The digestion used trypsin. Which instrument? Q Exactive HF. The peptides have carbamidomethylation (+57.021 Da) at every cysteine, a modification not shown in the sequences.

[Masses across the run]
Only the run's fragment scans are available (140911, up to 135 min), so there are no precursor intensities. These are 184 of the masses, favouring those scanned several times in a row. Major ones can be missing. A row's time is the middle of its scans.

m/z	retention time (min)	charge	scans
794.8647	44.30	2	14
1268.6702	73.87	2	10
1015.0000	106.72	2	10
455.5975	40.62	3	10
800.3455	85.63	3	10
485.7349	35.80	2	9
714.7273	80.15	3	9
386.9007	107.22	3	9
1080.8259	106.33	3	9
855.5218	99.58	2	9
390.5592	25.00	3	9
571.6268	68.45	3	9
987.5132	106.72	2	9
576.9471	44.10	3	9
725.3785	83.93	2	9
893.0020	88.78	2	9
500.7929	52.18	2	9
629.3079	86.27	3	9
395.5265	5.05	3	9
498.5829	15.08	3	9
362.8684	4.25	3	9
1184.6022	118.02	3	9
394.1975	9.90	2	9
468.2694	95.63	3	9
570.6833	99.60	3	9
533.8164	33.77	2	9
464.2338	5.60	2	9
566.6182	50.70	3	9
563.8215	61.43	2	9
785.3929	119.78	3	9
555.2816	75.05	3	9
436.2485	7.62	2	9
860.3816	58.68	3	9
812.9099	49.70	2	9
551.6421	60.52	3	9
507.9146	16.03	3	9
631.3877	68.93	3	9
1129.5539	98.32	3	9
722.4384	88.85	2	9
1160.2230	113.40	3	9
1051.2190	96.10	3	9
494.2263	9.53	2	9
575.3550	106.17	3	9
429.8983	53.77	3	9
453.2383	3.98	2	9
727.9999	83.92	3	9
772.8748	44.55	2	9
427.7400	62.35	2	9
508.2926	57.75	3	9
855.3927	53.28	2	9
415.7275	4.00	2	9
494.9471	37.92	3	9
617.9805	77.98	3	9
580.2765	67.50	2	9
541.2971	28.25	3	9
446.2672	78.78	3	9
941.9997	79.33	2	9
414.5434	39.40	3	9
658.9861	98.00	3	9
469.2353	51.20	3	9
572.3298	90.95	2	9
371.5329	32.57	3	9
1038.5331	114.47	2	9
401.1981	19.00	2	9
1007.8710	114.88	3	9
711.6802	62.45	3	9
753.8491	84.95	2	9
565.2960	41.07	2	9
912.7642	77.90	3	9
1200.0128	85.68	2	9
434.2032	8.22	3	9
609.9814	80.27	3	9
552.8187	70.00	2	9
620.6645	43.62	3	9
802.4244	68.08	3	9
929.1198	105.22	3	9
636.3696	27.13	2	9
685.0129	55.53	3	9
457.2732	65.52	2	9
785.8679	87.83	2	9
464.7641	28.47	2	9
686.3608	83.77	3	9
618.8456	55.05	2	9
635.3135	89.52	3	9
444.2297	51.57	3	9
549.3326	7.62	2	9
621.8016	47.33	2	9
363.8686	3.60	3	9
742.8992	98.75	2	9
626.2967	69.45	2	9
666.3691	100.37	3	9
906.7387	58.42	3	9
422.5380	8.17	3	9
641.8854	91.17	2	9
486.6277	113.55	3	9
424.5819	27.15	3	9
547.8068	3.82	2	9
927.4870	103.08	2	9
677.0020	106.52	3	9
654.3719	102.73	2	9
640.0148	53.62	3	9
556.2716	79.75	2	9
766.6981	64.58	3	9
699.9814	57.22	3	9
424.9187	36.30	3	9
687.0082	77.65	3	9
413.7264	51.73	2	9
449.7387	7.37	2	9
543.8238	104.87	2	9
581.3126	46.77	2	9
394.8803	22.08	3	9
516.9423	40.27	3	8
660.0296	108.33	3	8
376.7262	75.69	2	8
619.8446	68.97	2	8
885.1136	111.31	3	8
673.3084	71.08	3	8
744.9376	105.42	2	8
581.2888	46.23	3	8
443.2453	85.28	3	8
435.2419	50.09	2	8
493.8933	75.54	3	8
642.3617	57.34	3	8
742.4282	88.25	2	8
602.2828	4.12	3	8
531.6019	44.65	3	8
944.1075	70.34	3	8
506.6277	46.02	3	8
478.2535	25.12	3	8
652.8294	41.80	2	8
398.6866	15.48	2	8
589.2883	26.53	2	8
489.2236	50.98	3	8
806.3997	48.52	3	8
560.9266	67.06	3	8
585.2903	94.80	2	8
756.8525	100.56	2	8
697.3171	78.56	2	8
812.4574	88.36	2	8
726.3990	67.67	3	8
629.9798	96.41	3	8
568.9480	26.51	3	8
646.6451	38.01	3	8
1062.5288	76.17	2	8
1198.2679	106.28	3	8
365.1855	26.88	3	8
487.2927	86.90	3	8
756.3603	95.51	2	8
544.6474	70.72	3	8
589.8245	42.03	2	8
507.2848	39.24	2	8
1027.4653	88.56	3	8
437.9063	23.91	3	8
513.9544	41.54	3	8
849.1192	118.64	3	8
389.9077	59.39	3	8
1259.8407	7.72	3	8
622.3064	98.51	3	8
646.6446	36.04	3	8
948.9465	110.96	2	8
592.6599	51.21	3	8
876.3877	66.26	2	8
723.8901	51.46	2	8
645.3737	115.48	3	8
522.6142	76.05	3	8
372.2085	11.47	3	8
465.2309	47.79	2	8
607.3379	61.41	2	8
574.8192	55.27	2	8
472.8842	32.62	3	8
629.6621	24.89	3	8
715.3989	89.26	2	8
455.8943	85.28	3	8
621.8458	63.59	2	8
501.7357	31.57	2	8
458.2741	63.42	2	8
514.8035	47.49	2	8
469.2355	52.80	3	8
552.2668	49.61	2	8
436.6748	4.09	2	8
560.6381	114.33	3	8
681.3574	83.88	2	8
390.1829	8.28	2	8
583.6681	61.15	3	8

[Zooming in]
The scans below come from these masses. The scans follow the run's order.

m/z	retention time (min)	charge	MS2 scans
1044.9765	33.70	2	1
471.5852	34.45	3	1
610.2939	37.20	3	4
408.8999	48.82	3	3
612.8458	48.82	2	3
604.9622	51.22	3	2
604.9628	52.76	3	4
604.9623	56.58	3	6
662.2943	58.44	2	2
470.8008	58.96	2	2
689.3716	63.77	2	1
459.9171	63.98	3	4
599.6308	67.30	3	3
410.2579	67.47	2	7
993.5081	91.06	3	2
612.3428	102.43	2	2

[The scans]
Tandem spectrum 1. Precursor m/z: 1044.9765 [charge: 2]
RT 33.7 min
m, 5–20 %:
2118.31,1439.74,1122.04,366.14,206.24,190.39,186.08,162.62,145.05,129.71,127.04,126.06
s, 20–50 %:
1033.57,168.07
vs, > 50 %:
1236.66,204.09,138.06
Best hit: unassigned

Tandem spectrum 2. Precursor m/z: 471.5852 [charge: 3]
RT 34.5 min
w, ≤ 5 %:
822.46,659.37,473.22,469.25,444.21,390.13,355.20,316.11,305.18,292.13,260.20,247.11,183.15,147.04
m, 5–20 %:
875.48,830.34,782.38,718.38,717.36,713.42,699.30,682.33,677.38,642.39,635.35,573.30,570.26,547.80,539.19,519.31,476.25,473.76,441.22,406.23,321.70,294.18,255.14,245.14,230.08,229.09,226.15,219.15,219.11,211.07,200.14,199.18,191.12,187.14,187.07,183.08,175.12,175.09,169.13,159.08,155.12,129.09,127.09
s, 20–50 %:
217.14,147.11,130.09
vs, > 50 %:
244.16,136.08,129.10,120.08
Best hit: KEFAPYGTITSAK
Probability: 99%
Ions assigned: 147.11 is y1, 305.18 is y3, 406.23 is y4, 519.31 is y5, 677.38 is y7, 469.25 is y9^2, 476.25 is b4, 573.30 is b5, 129.10 is y1-18, 130.09 is y1-17, 200.14 is y2-18, 659.37 is y7-18, 120.08 is Imm-F, 136.08 is Imm-Y

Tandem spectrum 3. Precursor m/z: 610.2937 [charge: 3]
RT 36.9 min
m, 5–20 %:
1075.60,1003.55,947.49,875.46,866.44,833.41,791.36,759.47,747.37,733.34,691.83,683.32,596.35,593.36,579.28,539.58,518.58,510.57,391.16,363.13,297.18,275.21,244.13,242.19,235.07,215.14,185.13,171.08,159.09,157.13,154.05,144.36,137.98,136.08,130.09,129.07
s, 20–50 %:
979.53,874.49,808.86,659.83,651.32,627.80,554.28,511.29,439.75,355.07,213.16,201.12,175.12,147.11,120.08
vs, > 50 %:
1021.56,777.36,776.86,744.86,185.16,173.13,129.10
Best hit: VISM(ox)QM(ox)GGDLGDVYRR
Probability: 90%
Ions assigned: 175.12 is y1, 593.36 is y4, 297.18 is y4^2, 439.75 is y7^2, 554.28 is y10^2, 627.80 is y11^2, 691.83 is y12^2, 510.57 is y13^3, 808.86 is y14^2, 539.58 is y14^3, 213.16 is b2, 659.83 is y12-64^2, 683.32 is y12-17^2, 776.86 is y14-64^2, 511.29 is b5-64, 185.16 is a2, 136.08 is Imm-Y, 777.36 is y14-64^2 M+1

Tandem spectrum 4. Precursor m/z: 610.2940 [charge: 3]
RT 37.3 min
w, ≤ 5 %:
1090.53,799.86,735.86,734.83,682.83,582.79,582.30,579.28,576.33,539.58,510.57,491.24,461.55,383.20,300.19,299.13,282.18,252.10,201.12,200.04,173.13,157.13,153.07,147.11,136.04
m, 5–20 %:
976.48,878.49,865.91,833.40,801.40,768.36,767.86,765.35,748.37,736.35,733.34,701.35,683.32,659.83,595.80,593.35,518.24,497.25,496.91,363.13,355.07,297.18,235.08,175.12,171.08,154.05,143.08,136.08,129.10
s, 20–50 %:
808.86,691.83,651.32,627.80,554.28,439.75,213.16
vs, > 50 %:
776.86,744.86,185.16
The same precursor as scan 3 and at about the same time. Shared peaks include that scan's y4^2, y7^2, y10^2, y11^2, y12^2, y13^3, y14^2 and y14^3.
Best hit: VISM(ox)QM(ox)GGDLGDVYRR
Probability: 99%
Ions assigned: 175.12 is y1, 593.35 is y4, 297.18 is y4^2, 383.20 is y6^2, 878.49 is y7, 439.75 is y7^2, 554.28 is y10^2, 627.80 is y11^2, 691.83 is y12^2, 510.57 is y13^3, 808.86 is y14^2, 539.58 is y14^3, 213.16 is b2, 300.19 is b3, 576.33 is y4-17, 748.37 is y6-17, 976.48 is y8-17, 1090.53 is y10-17, 595.80 is y11-64^2, 659.83 is y12-64^2, 682.83 is y12-18^2, 683.32 is y12-17^2, 776.86 is y14-64^2, 799.86 is y14-18^2, 282.18 is b3-18, 185.16 is a2, 173.13 is internal-IS-28, 201.12 is internal-IS, 235.08 is internal-SM(ox), 363.13 is internal-SM(ox)Q, 136.08 is Imm-Y

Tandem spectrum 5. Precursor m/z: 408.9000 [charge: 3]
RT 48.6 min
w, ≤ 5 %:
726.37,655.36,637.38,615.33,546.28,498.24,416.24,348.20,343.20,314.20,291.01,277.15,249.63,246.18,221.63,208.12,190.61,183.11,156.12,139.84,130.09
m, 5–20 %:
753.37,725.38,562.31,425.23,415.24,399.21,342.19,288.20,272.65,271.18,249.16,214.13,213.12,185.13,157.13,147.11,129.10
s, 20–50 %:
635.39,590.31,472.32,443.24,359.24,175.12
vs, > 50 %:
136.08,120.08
Best hit: RGQTFYLAIR
Probability: 99%
Ions assigned: 175.12 is y1, 288.20 is y2, 359.24 is y3, 472.32 is y4, 635.39 is y5, 214.13 is b2, 342.19 is b3, 443.24 is b4, 590.31 is b5, 753.37 is b6, 271.18 is y2-17, 425.23 is b4-18, 213.12 is b4-18^2, 314.20 is a3, 415.24 is a4, 562.31 is a5, 157.13 is internal-LA-28, 185.13 is internal-LA, 249.16 is internal-YL-28, 277.15 is internal-YL, 120.08 is Imm-F, 136.08 is Imm-Y

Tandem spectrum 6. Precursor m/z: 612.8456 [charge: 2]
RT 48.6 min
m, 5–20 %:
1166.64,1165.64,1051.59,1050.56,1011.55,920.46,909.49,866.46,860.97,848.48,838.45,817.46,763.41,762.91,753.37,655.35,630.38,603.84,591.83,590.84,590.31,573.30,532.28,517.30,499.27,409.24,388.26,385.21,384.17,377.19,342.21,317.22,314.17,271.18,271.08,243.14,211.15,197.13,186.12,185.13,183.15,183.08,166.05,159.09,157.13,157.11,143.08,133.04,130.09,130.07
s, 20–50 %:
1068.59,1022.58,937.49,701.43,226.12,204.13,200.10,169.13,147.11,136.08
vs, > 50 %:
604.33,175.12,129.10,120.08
The same neutral mass as scan 5, at another charge and at about the same time. Shared peaks include scan 5's b5, b6 and y1.
Best hit: RGQTFYLAIR
Probability: 99%
Ions assigned: 175.12 is y1, 1011.55 is y8, 1068.59 is y9, 590.31 is b5, 753.37 is b6, 377.19 is b6^2, 866.46 is b7, 937.49 is b8, 1050.56 is b9, 157.11 is y1-18, 271.18 is y2-17, 342.21 is y3-17, 920.46 is b8-17, 909.49 is a8, 1022.58 is a9, 603.84 is precursor-18^2, 604.33 is precursor-17^2, 120.08 is Imm-F, 136.08 is Imm-Y

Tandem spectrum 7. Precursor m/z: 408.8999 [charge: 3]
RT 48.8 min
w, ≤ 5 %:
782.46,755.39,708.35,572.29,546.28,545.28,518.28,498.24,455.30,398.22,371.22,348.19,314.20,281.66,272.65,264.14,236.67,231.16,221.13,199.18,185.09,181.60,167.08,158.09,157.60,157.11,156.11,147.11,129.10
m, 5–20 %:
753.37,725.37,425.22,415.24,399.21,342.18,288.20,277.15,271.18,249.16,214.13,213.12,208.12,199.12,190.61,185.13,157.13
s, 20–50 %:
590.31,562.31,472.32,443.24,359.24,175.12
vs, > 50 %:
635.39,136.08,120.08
Same precursor as scan 5 and at about the same time. Shared peaks include scan 5's b4, b5, b6, y1, y2, y3, y4 and y5.
Best hit: RGQTFYLAIR
Probability: 99%
Ions assigned: 175.12 is y1, 288.20 is y2, 359.24 is y3, 472.32 is y4, 236.67 is y4^2, 635.39 is y5, 782.46 is y6, 214.13 is b2, 443.24 is b4, 590.31 is b5, 753.37 is b6, 157.11 is y1-18, 158.09 is y1-17, 271.18 is y2-17, 455.30 is y4-17, 425.22 is b4-18, 213.12 is b4-18^2, 572.29 is b5-18, 314.20 is a3, 415.24 is a4, 562.31 is a5, 725.37 is a6, 157.13 is internal-LA-28, 185.13 is internal-LA, 249.16 is internal-YL-28, 277.15 is internal-YL, 348.19 is internal-YLA, 120.08 is Imm-F, 136.08 is Imm-Y

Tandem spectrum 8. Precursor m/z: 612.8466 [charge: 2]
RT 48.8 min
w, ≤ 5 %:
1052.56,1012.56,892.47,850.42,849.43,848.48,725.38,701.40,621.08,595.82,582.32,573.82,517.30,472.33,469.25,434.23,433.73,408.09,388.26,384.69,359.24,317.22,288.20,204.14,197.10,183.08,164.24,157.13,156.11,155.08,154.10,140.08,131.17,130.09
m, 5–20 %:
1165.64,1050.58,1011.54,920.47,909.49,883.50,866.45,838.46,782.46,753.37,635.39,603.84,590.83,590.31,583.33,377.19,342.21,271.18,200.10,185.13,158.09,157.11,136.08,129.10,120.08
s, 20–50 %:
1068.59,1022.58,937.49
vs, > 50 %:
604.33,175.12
The same neutral mass as scan 5, at another charge and at about the same time. Shared peaks include that scan's b5, b6, y1, y2, y3, y4 and y5.
Best hit: RGQTFYLAIR
Probability: 99%
Ions assigned: 175.12 is y1, 288.20 is y2, 359.24 is y3, 472.33 is y4, 635.39 is y5, 782.46 is y6, 883.50 is y7, 1068.59 is y9, 590.31 is b5, 753.37 is b6, 377.19 is b6^2, 866.45 is b7, 433.73 is b7^2, 937.49 is b8, 469.25 is b8^2, 1050.58 is b9, 157.11 is y1-18, 158.09 is y1-17, 271.18 is y2-17, 342.21 is y3-17, 197.10 is b2-17, 849.43 is b7-17, 920.47 is b8-17, 725.38 is a6, 838.46 is a7, 1022.58 is a9, 603.84 is precursor-18^2, 604.33 is precursor-17^2, 157.13 is internal-LA-28, 185.13 is internal-LA, 120.08 is Imm-F, 136.08 is Imm-Y

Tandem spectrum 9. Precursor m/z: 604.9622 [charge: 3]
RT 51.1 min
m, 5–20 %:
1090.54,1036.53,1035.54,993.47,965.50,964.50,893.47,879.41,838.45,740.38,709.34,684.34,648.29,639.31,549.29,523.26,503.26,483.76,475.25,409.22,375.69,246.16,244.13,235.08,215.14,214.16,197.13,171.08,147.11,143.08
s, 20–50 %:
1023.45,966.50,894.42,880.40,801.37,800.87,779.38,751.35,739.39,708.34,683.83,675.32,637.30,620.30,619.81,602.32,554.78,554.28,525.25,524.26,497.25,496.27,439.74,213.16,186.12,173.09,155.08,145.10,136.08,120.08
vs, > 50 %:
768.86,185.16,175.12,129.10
Against scan 3, this peptide measures about 15.99 Da lighter. Shared peaks include scan 3's b2, y1, y7^2 and y10^2. Shifted by that mass, divided by the ion's charge: scan 3's y11^2 to 619.81, y12^2 to 683.83, y14^2 to 800.87.
Best hit: VISM(ox)QMGGDLGDVYRR
Probability: 90%
Ions assigned: 175.12 is y1, 439.74 is y7^2, 497.25 is y8^2, 554.28 is y10^2, 619.81 is y11^2, 683.83 is y12^2, 800.87 is y14^2, 213.16 is b2, 1090.54 is y10-17, 675.32 is y12-17^2, 768.86 is y14-64^2, 185.16 is a2, 136.08 is Imm-Y, 554.78 is y10^2 M+1, 801.37 is y14^2 M+1

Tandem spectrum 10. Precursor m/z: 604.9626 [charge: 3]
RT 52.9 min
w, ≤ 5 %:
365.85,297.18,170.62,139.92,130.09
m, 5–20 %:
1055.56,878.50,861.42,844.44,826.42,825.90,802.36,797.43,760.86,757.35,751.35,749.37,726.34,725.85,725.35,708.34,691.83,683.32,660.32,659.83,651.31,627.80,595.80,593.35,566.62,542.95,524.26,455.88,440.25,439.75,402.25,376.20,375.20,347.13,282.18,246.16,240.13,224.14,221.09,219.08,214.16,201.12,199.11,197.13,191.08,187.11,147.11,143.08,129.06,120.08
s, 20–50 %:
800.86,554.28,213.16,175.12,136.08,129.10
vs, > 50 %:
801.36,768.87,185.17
Same precursor as scan 9, but 2 min later. A modification may sit on another residue here, which would move the fragments between the two sites. Shared peaks include that scan's b2, y1, y7^2, y10^2 and y14^2.
Best hit: VISMQM(ox)GGDLGDVYRR
Probability: 99%
Ions assigned: 175.12 is y1, 593.35 is y4, 297.18 is y4^2, 439.75 is y7^2, 554.28 is y10^2, 627.80 is y11^2, 691.83 is y12^2, 757.35 is y13^2, 800.86 is y14^2, 213.16 is b2, 595.80 is y11-64^2, 659.83 is y12-64^2, 683.32 is y12-17^2, 725.35 is y13-64^2, 768.87 is y14-64^2, 282.18 is b3-18, 802.36 is b8-18, 185.17 is a2, 136.08 is Imm-Y, 801.36 is y14^2 M+1

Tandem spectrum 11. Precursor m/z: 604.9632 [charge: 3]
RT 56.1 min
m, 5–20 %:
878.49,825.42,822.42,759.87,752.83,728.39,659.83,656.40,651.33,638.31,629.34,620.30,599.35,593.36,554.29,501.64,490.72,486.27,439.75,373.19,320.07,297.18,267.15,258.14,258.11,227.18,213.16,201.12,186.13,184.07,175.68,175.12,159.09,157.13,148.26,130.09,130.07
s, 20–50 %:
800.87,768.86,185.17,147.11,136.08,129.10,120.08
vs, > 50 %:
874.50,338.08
The same precursor as scan 10, but 3 min later. A modification may sit on another residue here, which would move the fragments between the two sites. Recurring here: that scan's b2, y1, y4, y4^2, y7^2, y10^2 and y14^2.
Best hit: VISM(ox)QMGGDLGDVYRR
Probability: 50%
Other contenders: VISMQM(ox)GGDLGDVYRR (40%)
Ions assigned, taking the likeliest candidate: 175.12 is y1, 593.36 is y4, 297.18 is y4^2, 878.49 is y7, 439.75 is y7^2, 554.29 is y10^2, 800.87 is y14^2, 213.16 is b2, 768.86 is y14-64^2, 185.17 is a2, 136.08 is Imm-Y

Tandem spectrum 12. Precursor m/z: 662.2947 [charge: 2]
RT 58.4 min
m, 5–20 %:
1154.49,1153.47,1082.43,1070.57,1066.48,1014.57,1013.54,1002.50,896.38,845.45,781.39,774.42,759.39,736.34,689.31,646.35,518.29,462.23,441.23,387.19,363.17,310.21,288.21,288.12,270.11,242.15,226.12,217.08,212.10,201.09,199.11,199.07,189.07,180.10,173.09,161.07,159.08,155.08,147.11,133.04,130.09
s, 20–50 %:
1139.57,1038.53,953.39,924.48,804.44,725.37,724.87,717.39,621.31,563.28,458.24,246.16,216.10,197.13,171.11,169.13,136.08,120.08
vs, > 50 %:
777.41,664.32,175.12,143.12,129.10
Best hit: GIAEGCDYPWR
Probability: 99%
Ions assigned: 175.12 is y1, 458.24 is y3, 621.31 is y4, 736.34 is y5, 896.38 is y6, 953.39 is y7, 1082.43 is y8, 1153.47 is y9, 171.11 is b2, 242.15 is b3, 441.23 is y3-17, 143.12 is a2, 133.04 is Imm-C(cam), 136.08 is Imm-Y

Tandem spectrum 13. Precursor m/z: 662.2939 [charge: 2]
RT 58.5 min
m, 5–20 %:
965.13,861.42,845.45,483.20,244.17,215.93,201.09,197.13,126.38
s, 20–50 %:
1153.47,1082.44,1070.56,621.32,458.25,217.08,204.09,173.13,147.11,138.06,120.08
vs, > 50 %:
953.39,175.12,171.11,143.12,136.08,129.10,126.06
The same precursor as scan 12 and at about the same time. Recurring here: that scan's b2, y1, y3, y4, y7, y8 and y9.
Best hit: GIAEGCDYPWR
Probability: 99%
Ions assigned: 175.12 is y1, 458.25 is y3, 621.32 is y4, 953.39 is y7, 1082.44 is y8, 1153.47 is y9, 171.11 is b2, 143.12 is a2, 201.09 is internal-AE, 136.08 is Imm-Y

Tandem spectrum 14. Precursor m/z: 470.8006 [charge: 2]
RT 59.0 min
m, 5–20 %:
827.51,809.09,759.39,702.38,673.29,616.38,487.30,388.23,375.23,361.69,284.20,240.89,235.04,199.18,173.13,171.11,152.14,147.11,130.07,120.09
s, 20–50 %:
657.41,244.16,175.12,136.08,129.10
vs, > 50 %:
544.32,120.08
Best hit: LGIIGVVNR
Probability: 98%
Ions assigned: 175.12 is y1, 388.23 is y3, 487.30 is y4, 544.32 is y5, 657.41 is y6, 827.51 is y8, 171.11 is b2, 284.20 is b3

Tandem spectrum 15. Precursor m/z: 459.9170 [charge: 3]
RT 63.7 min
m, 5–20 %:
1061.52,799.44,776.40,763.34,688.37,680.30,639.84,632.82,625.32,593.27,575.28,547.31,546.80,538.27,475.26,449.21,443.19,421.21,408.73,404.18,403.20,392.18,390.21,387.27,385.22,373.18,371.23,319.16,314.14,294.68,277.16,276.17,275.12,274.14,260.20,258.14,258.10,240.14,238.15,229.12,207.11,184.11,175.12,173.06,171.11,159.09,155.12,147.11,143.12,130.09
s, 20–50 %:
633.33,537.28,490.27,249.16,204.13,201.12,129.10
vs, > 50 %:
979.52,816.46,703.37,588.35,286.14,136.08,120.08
Best hit: IGDLYIDLRDGK
Probability: 99%
Ions assigned: 147.11 is y1, 204.13 is y2, 319.16 is y3, 475.26 is y4, 588.35 is y5, 294.68 is y5^2, 703.37 is y6, 816.46 is y7, 408.73 is y7^2, 979.52 is y8, 490.27 is y8^2, 546.80 is y9^2, 632.82 is y11^2, 171.11 is b2, 286.14 is b3, 129.10 is y1-18, 130.09 is y1-17, 799.44 is y7-17, 143.12 is a2, 258.14 is a3, 173.06 is internal-GD, 201.12 is internal-DL-28, 229.12 is internal-DL, 249.16 is internal-LY-28, 277.16 is internal-LY, 385.22 is internal-DLR, 392.18 is internal-DLY, 136.08 is Imm-Y, 547.31 is y9^2 M+1

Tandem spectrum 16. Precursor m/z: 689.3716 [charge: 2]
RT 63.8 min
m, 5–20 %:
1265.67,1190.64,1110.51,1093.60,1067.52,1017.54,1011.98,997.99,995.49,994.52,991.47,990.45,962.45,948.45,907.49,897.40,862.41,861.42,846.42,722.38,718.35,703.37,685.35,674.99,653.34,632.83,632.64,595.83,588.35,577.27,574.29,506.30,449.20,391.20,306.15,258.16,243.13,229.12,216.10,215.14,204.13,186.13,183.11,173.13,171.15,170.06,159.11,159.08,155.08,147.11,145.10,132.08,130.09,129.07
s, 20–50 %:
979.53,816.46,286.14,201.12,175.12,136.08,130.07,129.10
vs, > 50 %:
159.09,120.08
Same neutral mass as scan 15, at another charge and at about the same time. The peaks in common include that scan's b3, y1, y2, y5, y6, y7, y8 and y11^2.
Best hit: IGDLYIDLRDGK
Probability: 99%
Ions assigned: 147.11 is y1, 204.13 is y2, 588.35 is y5, 703.37 is y6, 816.46 is y7, 979.53 is y8, 632.83 is y11^2, 286.14 is b3, 129.10 is y1-18, 130.09 is y1-17, 186.13 is y2-18, 449.20 is internal-GDLY, 136.08 is Imm-Y

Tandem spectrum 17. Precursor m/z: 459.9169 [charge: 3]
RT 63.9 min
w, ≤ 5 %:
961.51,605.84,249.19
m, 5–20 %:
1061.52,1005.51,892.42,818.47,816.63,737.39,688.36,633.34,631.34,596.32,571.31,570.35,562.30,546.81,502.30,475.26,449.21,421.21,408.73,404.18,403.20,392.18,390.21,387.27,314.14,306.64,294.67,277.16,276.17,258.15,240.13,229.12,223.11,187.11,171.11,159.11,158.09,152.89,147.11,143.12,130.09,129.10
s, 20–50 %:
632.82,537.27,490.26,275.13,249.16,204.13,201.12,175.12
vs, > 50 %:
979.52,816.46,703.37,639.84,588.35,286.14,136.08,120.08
The same neutral mass as scan 16, in a different charge state and at about the same time. The peaks in common include that scan's b3, y1, y2, y5, y6, y7 and y8.
Best hit: IGDLYIDLRDGK
Probability: 99%
Ions assigned: 147.11 is y1, 204.13 is y2, 475.26 is y4, 588.35 is y5, 294.67 is y5^2, 703.37 is y6, 816.46 is y7, 408.73 is y7^2, 979.52 is y8, 490.26 is y8^2, 546.81 is y9^2, 171.11 is b2, 286.14 is b3, 129.10 is y1-18, 130.09 is y1-17, 187.11 is y2-17, 961.51 is y8-18, 143.12 is a2, 258.15 is a3, 201.12 is internal-DL-28, 229.12 is internal-DL, 249.16 is internal-LY-28, 277.16 is internal-LY, 392.18 is internal-DLY, 449.21 is internal-GDLY, 136.08 is Imm-Y

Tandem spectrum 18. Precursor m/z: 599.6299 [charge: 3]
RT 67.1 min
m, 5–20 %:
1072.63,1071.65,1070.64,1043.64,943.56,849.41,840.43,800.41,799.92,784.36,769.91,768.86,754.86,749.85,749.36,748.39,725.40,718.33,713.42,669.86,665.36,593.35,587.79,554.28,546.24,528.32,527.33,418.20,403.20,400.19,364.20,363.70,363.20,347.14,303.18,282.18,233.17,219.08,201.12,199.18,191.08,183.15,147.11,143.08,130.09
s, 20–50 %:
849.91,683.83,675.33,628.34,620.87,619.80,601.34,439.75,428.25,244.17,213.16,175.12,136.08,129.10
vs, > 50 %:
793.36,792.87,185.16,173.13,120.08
Compared with scan 9, the neutral mass is about 16.00 Da lighter. Recurring here: that scan's b2, y1, y7^2, y10^2, y11^2 and y12^2. Moved by the same mass, divided by the ion's charge: scan 9's y14^2 to 792.87.
Best hit: VISMQMGGDLGDVYRR
Probability: 99%
Ions assigned: 175.12 is y1, 593.35 is y4, 439.75 is y7^2, 554.28 is y10^2, 619.80 is y11^2, 683.83 is y12^2, 792.87 is y14^2, 849.41 is y15^2, 213.16 is b2, 675.33 is y12-17^2, 784.36 is y14-17^2, 282.18 is b3-18, 185.16 is a2, 347.14 is internal-SMQ, 136.08 is Imm-Y, 793.36 is y14^2 M+1

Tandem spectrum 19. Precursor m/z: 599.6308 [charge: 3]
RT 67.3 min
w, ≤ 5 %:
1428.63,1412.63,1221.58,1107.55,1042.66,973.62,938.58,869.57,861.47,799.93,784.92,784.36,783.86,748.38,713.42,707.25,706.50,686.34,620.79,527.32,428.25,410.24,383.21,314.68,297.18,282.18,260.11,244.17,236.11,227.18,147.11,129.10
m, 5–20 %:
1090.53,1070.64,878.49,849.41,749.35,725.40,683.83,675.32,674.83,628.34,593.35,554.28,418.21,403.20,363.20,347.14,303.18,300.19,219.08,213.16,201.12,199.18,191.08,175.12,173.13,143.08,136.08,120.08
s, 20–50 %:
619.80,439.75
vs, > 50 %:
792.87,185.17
The same precursor as scan 18 and at about the same time. Shared peaks include that scan's y1, y4, y7^2, y10^2, y11^2, y12^2, y14^2 and y15^2.
Best hit: VISMQMGGDLGDVYRR
Probability: 99%
Ions assigned: 175.12 is y1, 593.35 is y4, 297.18 is y4^2, 383.21 is y6^2, 878.49 is y7, 439.75 is y7^2, 1107.55 is y10, 554.28 is y10^2, 619.80 is y11^2, 683.83 is y12^2, 749.35 is y13^2, 792.87 is y14^2, 849.41 is y15^2, 213.16 is b2, 300.19 is b3, 748.38 is y6-17, 861.47 is y7-17, 1090.53 is y10-17, 1221.58 is y11-17, 674.83 is y12-18^2, 675.32 is y12-17^2, 783.86 is y14-18^2, 282.18 is b3-18, 185.17 is a2, 173.13 is internal-IS-28, 191.08 is internal-SM-28, 201.12 is internal-IS, 219.08 is internal-SM, 260.11 is internal-MQ, 347.14 is internal-SMQ, 136.08 is Imm-Y, 784.36 is y14-18^2 M+1

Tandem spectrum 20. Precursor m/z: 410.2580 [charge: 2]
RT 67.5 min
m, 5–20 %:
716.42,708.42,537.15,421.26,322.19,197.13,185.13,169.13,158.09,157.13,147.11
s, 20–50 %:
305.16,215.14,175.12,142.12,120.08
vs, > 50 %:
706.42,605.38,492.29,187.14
Best hit: ITLAVFR
Probability: 99%
Ions assigned: 175.12 is y1, 322.19 is y2, 421.26 is y3, 492.29 is y4, 605.38 is y5, 706.42 is y6, 215.14 is b2, 158.09 is y1-17, 305.16 is y2-17, 197.13 is b2-18, 187.14 is a2, 157.13 is internal-LA-28, 185.13 is internal-LA, 120.08 is Imm-F

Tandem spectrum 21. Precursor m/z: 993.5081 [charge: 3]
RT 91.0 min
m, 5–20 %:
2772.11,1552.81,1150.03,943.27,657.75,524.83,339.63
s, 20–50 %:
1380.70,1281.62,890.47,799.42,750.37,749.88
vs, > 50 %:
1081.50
Best hit: EVAEAYLGKEVTHAVVTVPAYFNDAQR as its M+1 isotope
Probability: 60%
Other contenders: another sequence or form (40%)
Ions assigned: 1081.50 is y9, 1281.62 is y11, 1380.70 is y12, 749.88 is b14^2, 799.42 is b15^2, 890.47 is b17-18^2

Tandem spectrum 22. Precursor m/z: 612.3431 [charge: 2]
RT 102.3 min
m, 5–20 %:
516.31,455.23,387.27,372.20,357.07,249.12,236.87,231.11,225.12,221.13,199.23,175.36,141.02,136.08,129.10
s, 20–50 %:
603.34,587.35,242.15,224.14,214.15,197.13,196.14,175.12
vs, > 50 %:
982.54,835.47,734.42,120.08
Best hit: QLFTFAELVR
Probability: 99%
Ions assigned: 175.12 is y1, 387.27 is y3, 516.31 is y4, 587.35 is y5, 734.42 is y6, 835.47 is y7, 982.54 is y8, 242.15 is b2, 224.14 is b2-18, 225.12 is b2-17, 214.15 is a2, 603.34 is precursor-18^2, 221.13 is internal-FT-28, 231.11 is internal-FT-18, 249.12 is internal-FT, 120.08 is Imm-F

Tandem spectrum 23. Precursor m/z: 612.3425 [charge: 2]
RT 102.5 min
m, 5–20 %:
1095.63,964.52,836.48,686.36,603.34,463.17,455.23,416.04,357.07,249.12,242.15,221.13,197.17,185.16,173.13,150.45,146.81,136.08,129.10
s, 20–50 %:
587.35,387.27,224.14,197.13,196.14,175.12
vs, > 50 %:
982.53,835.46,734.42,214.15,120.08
Same precursor as scan 22 and at about the same time. The peaks in common include that scan's b2, y1, y3, y5, y6, y7 and y8.
Best hit: QLFTFAELVR
Probability: 99%
Ions assigned: 175.12 is y1, 387.27 is y3, 587.35 is y5, 734.42 is y6, 835.46 is y7, 982.53 is y8, 1095.63 is y9, 242.15 is b2, 964.52 is y8-18, 224.14 is b2-18, 214.15 is a2, 603.34 is precursor-18^2, 221.13 is internal-FT-28, 249.12 is internal-FT, 120.08 is Imm-F

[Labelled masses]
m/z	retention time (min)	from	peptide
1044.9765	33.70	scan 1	unassigned
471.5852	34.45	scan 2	KEFAPYGTITSAK
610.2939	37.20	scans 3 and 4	VISM(ox)QM(ox)GGDLGDVYRR
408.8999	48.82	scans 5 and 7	RGQTFYLAIR
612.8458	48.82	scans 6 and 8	RGQTFYLAIR
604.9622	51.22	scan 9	VISM(ox)QMGGDLGDVYRR
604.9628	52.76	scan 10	VISMQM(ox)GGDLGDVYRR
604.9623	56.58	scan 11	VISM(ox)QMGGDLGDVYRR (site uncertain)
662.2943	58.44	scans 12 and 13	GIAEGCDYPWR
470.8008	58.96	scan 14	LGIIGVVNR
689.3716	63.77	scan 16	IGDLYIDLRDGK
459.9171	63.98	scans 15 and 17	IGDLYIDLRDGK
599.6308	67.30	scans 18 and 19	VISMQMGGDLGDVYRR
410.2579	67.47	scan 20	ITLAVFR
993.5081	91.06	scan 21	EVAEAYLGKEVTHAVVTVPAYFNDAQR as its M+1 isotope (uncertain)
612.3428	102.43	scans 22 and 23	QLFTFAELVR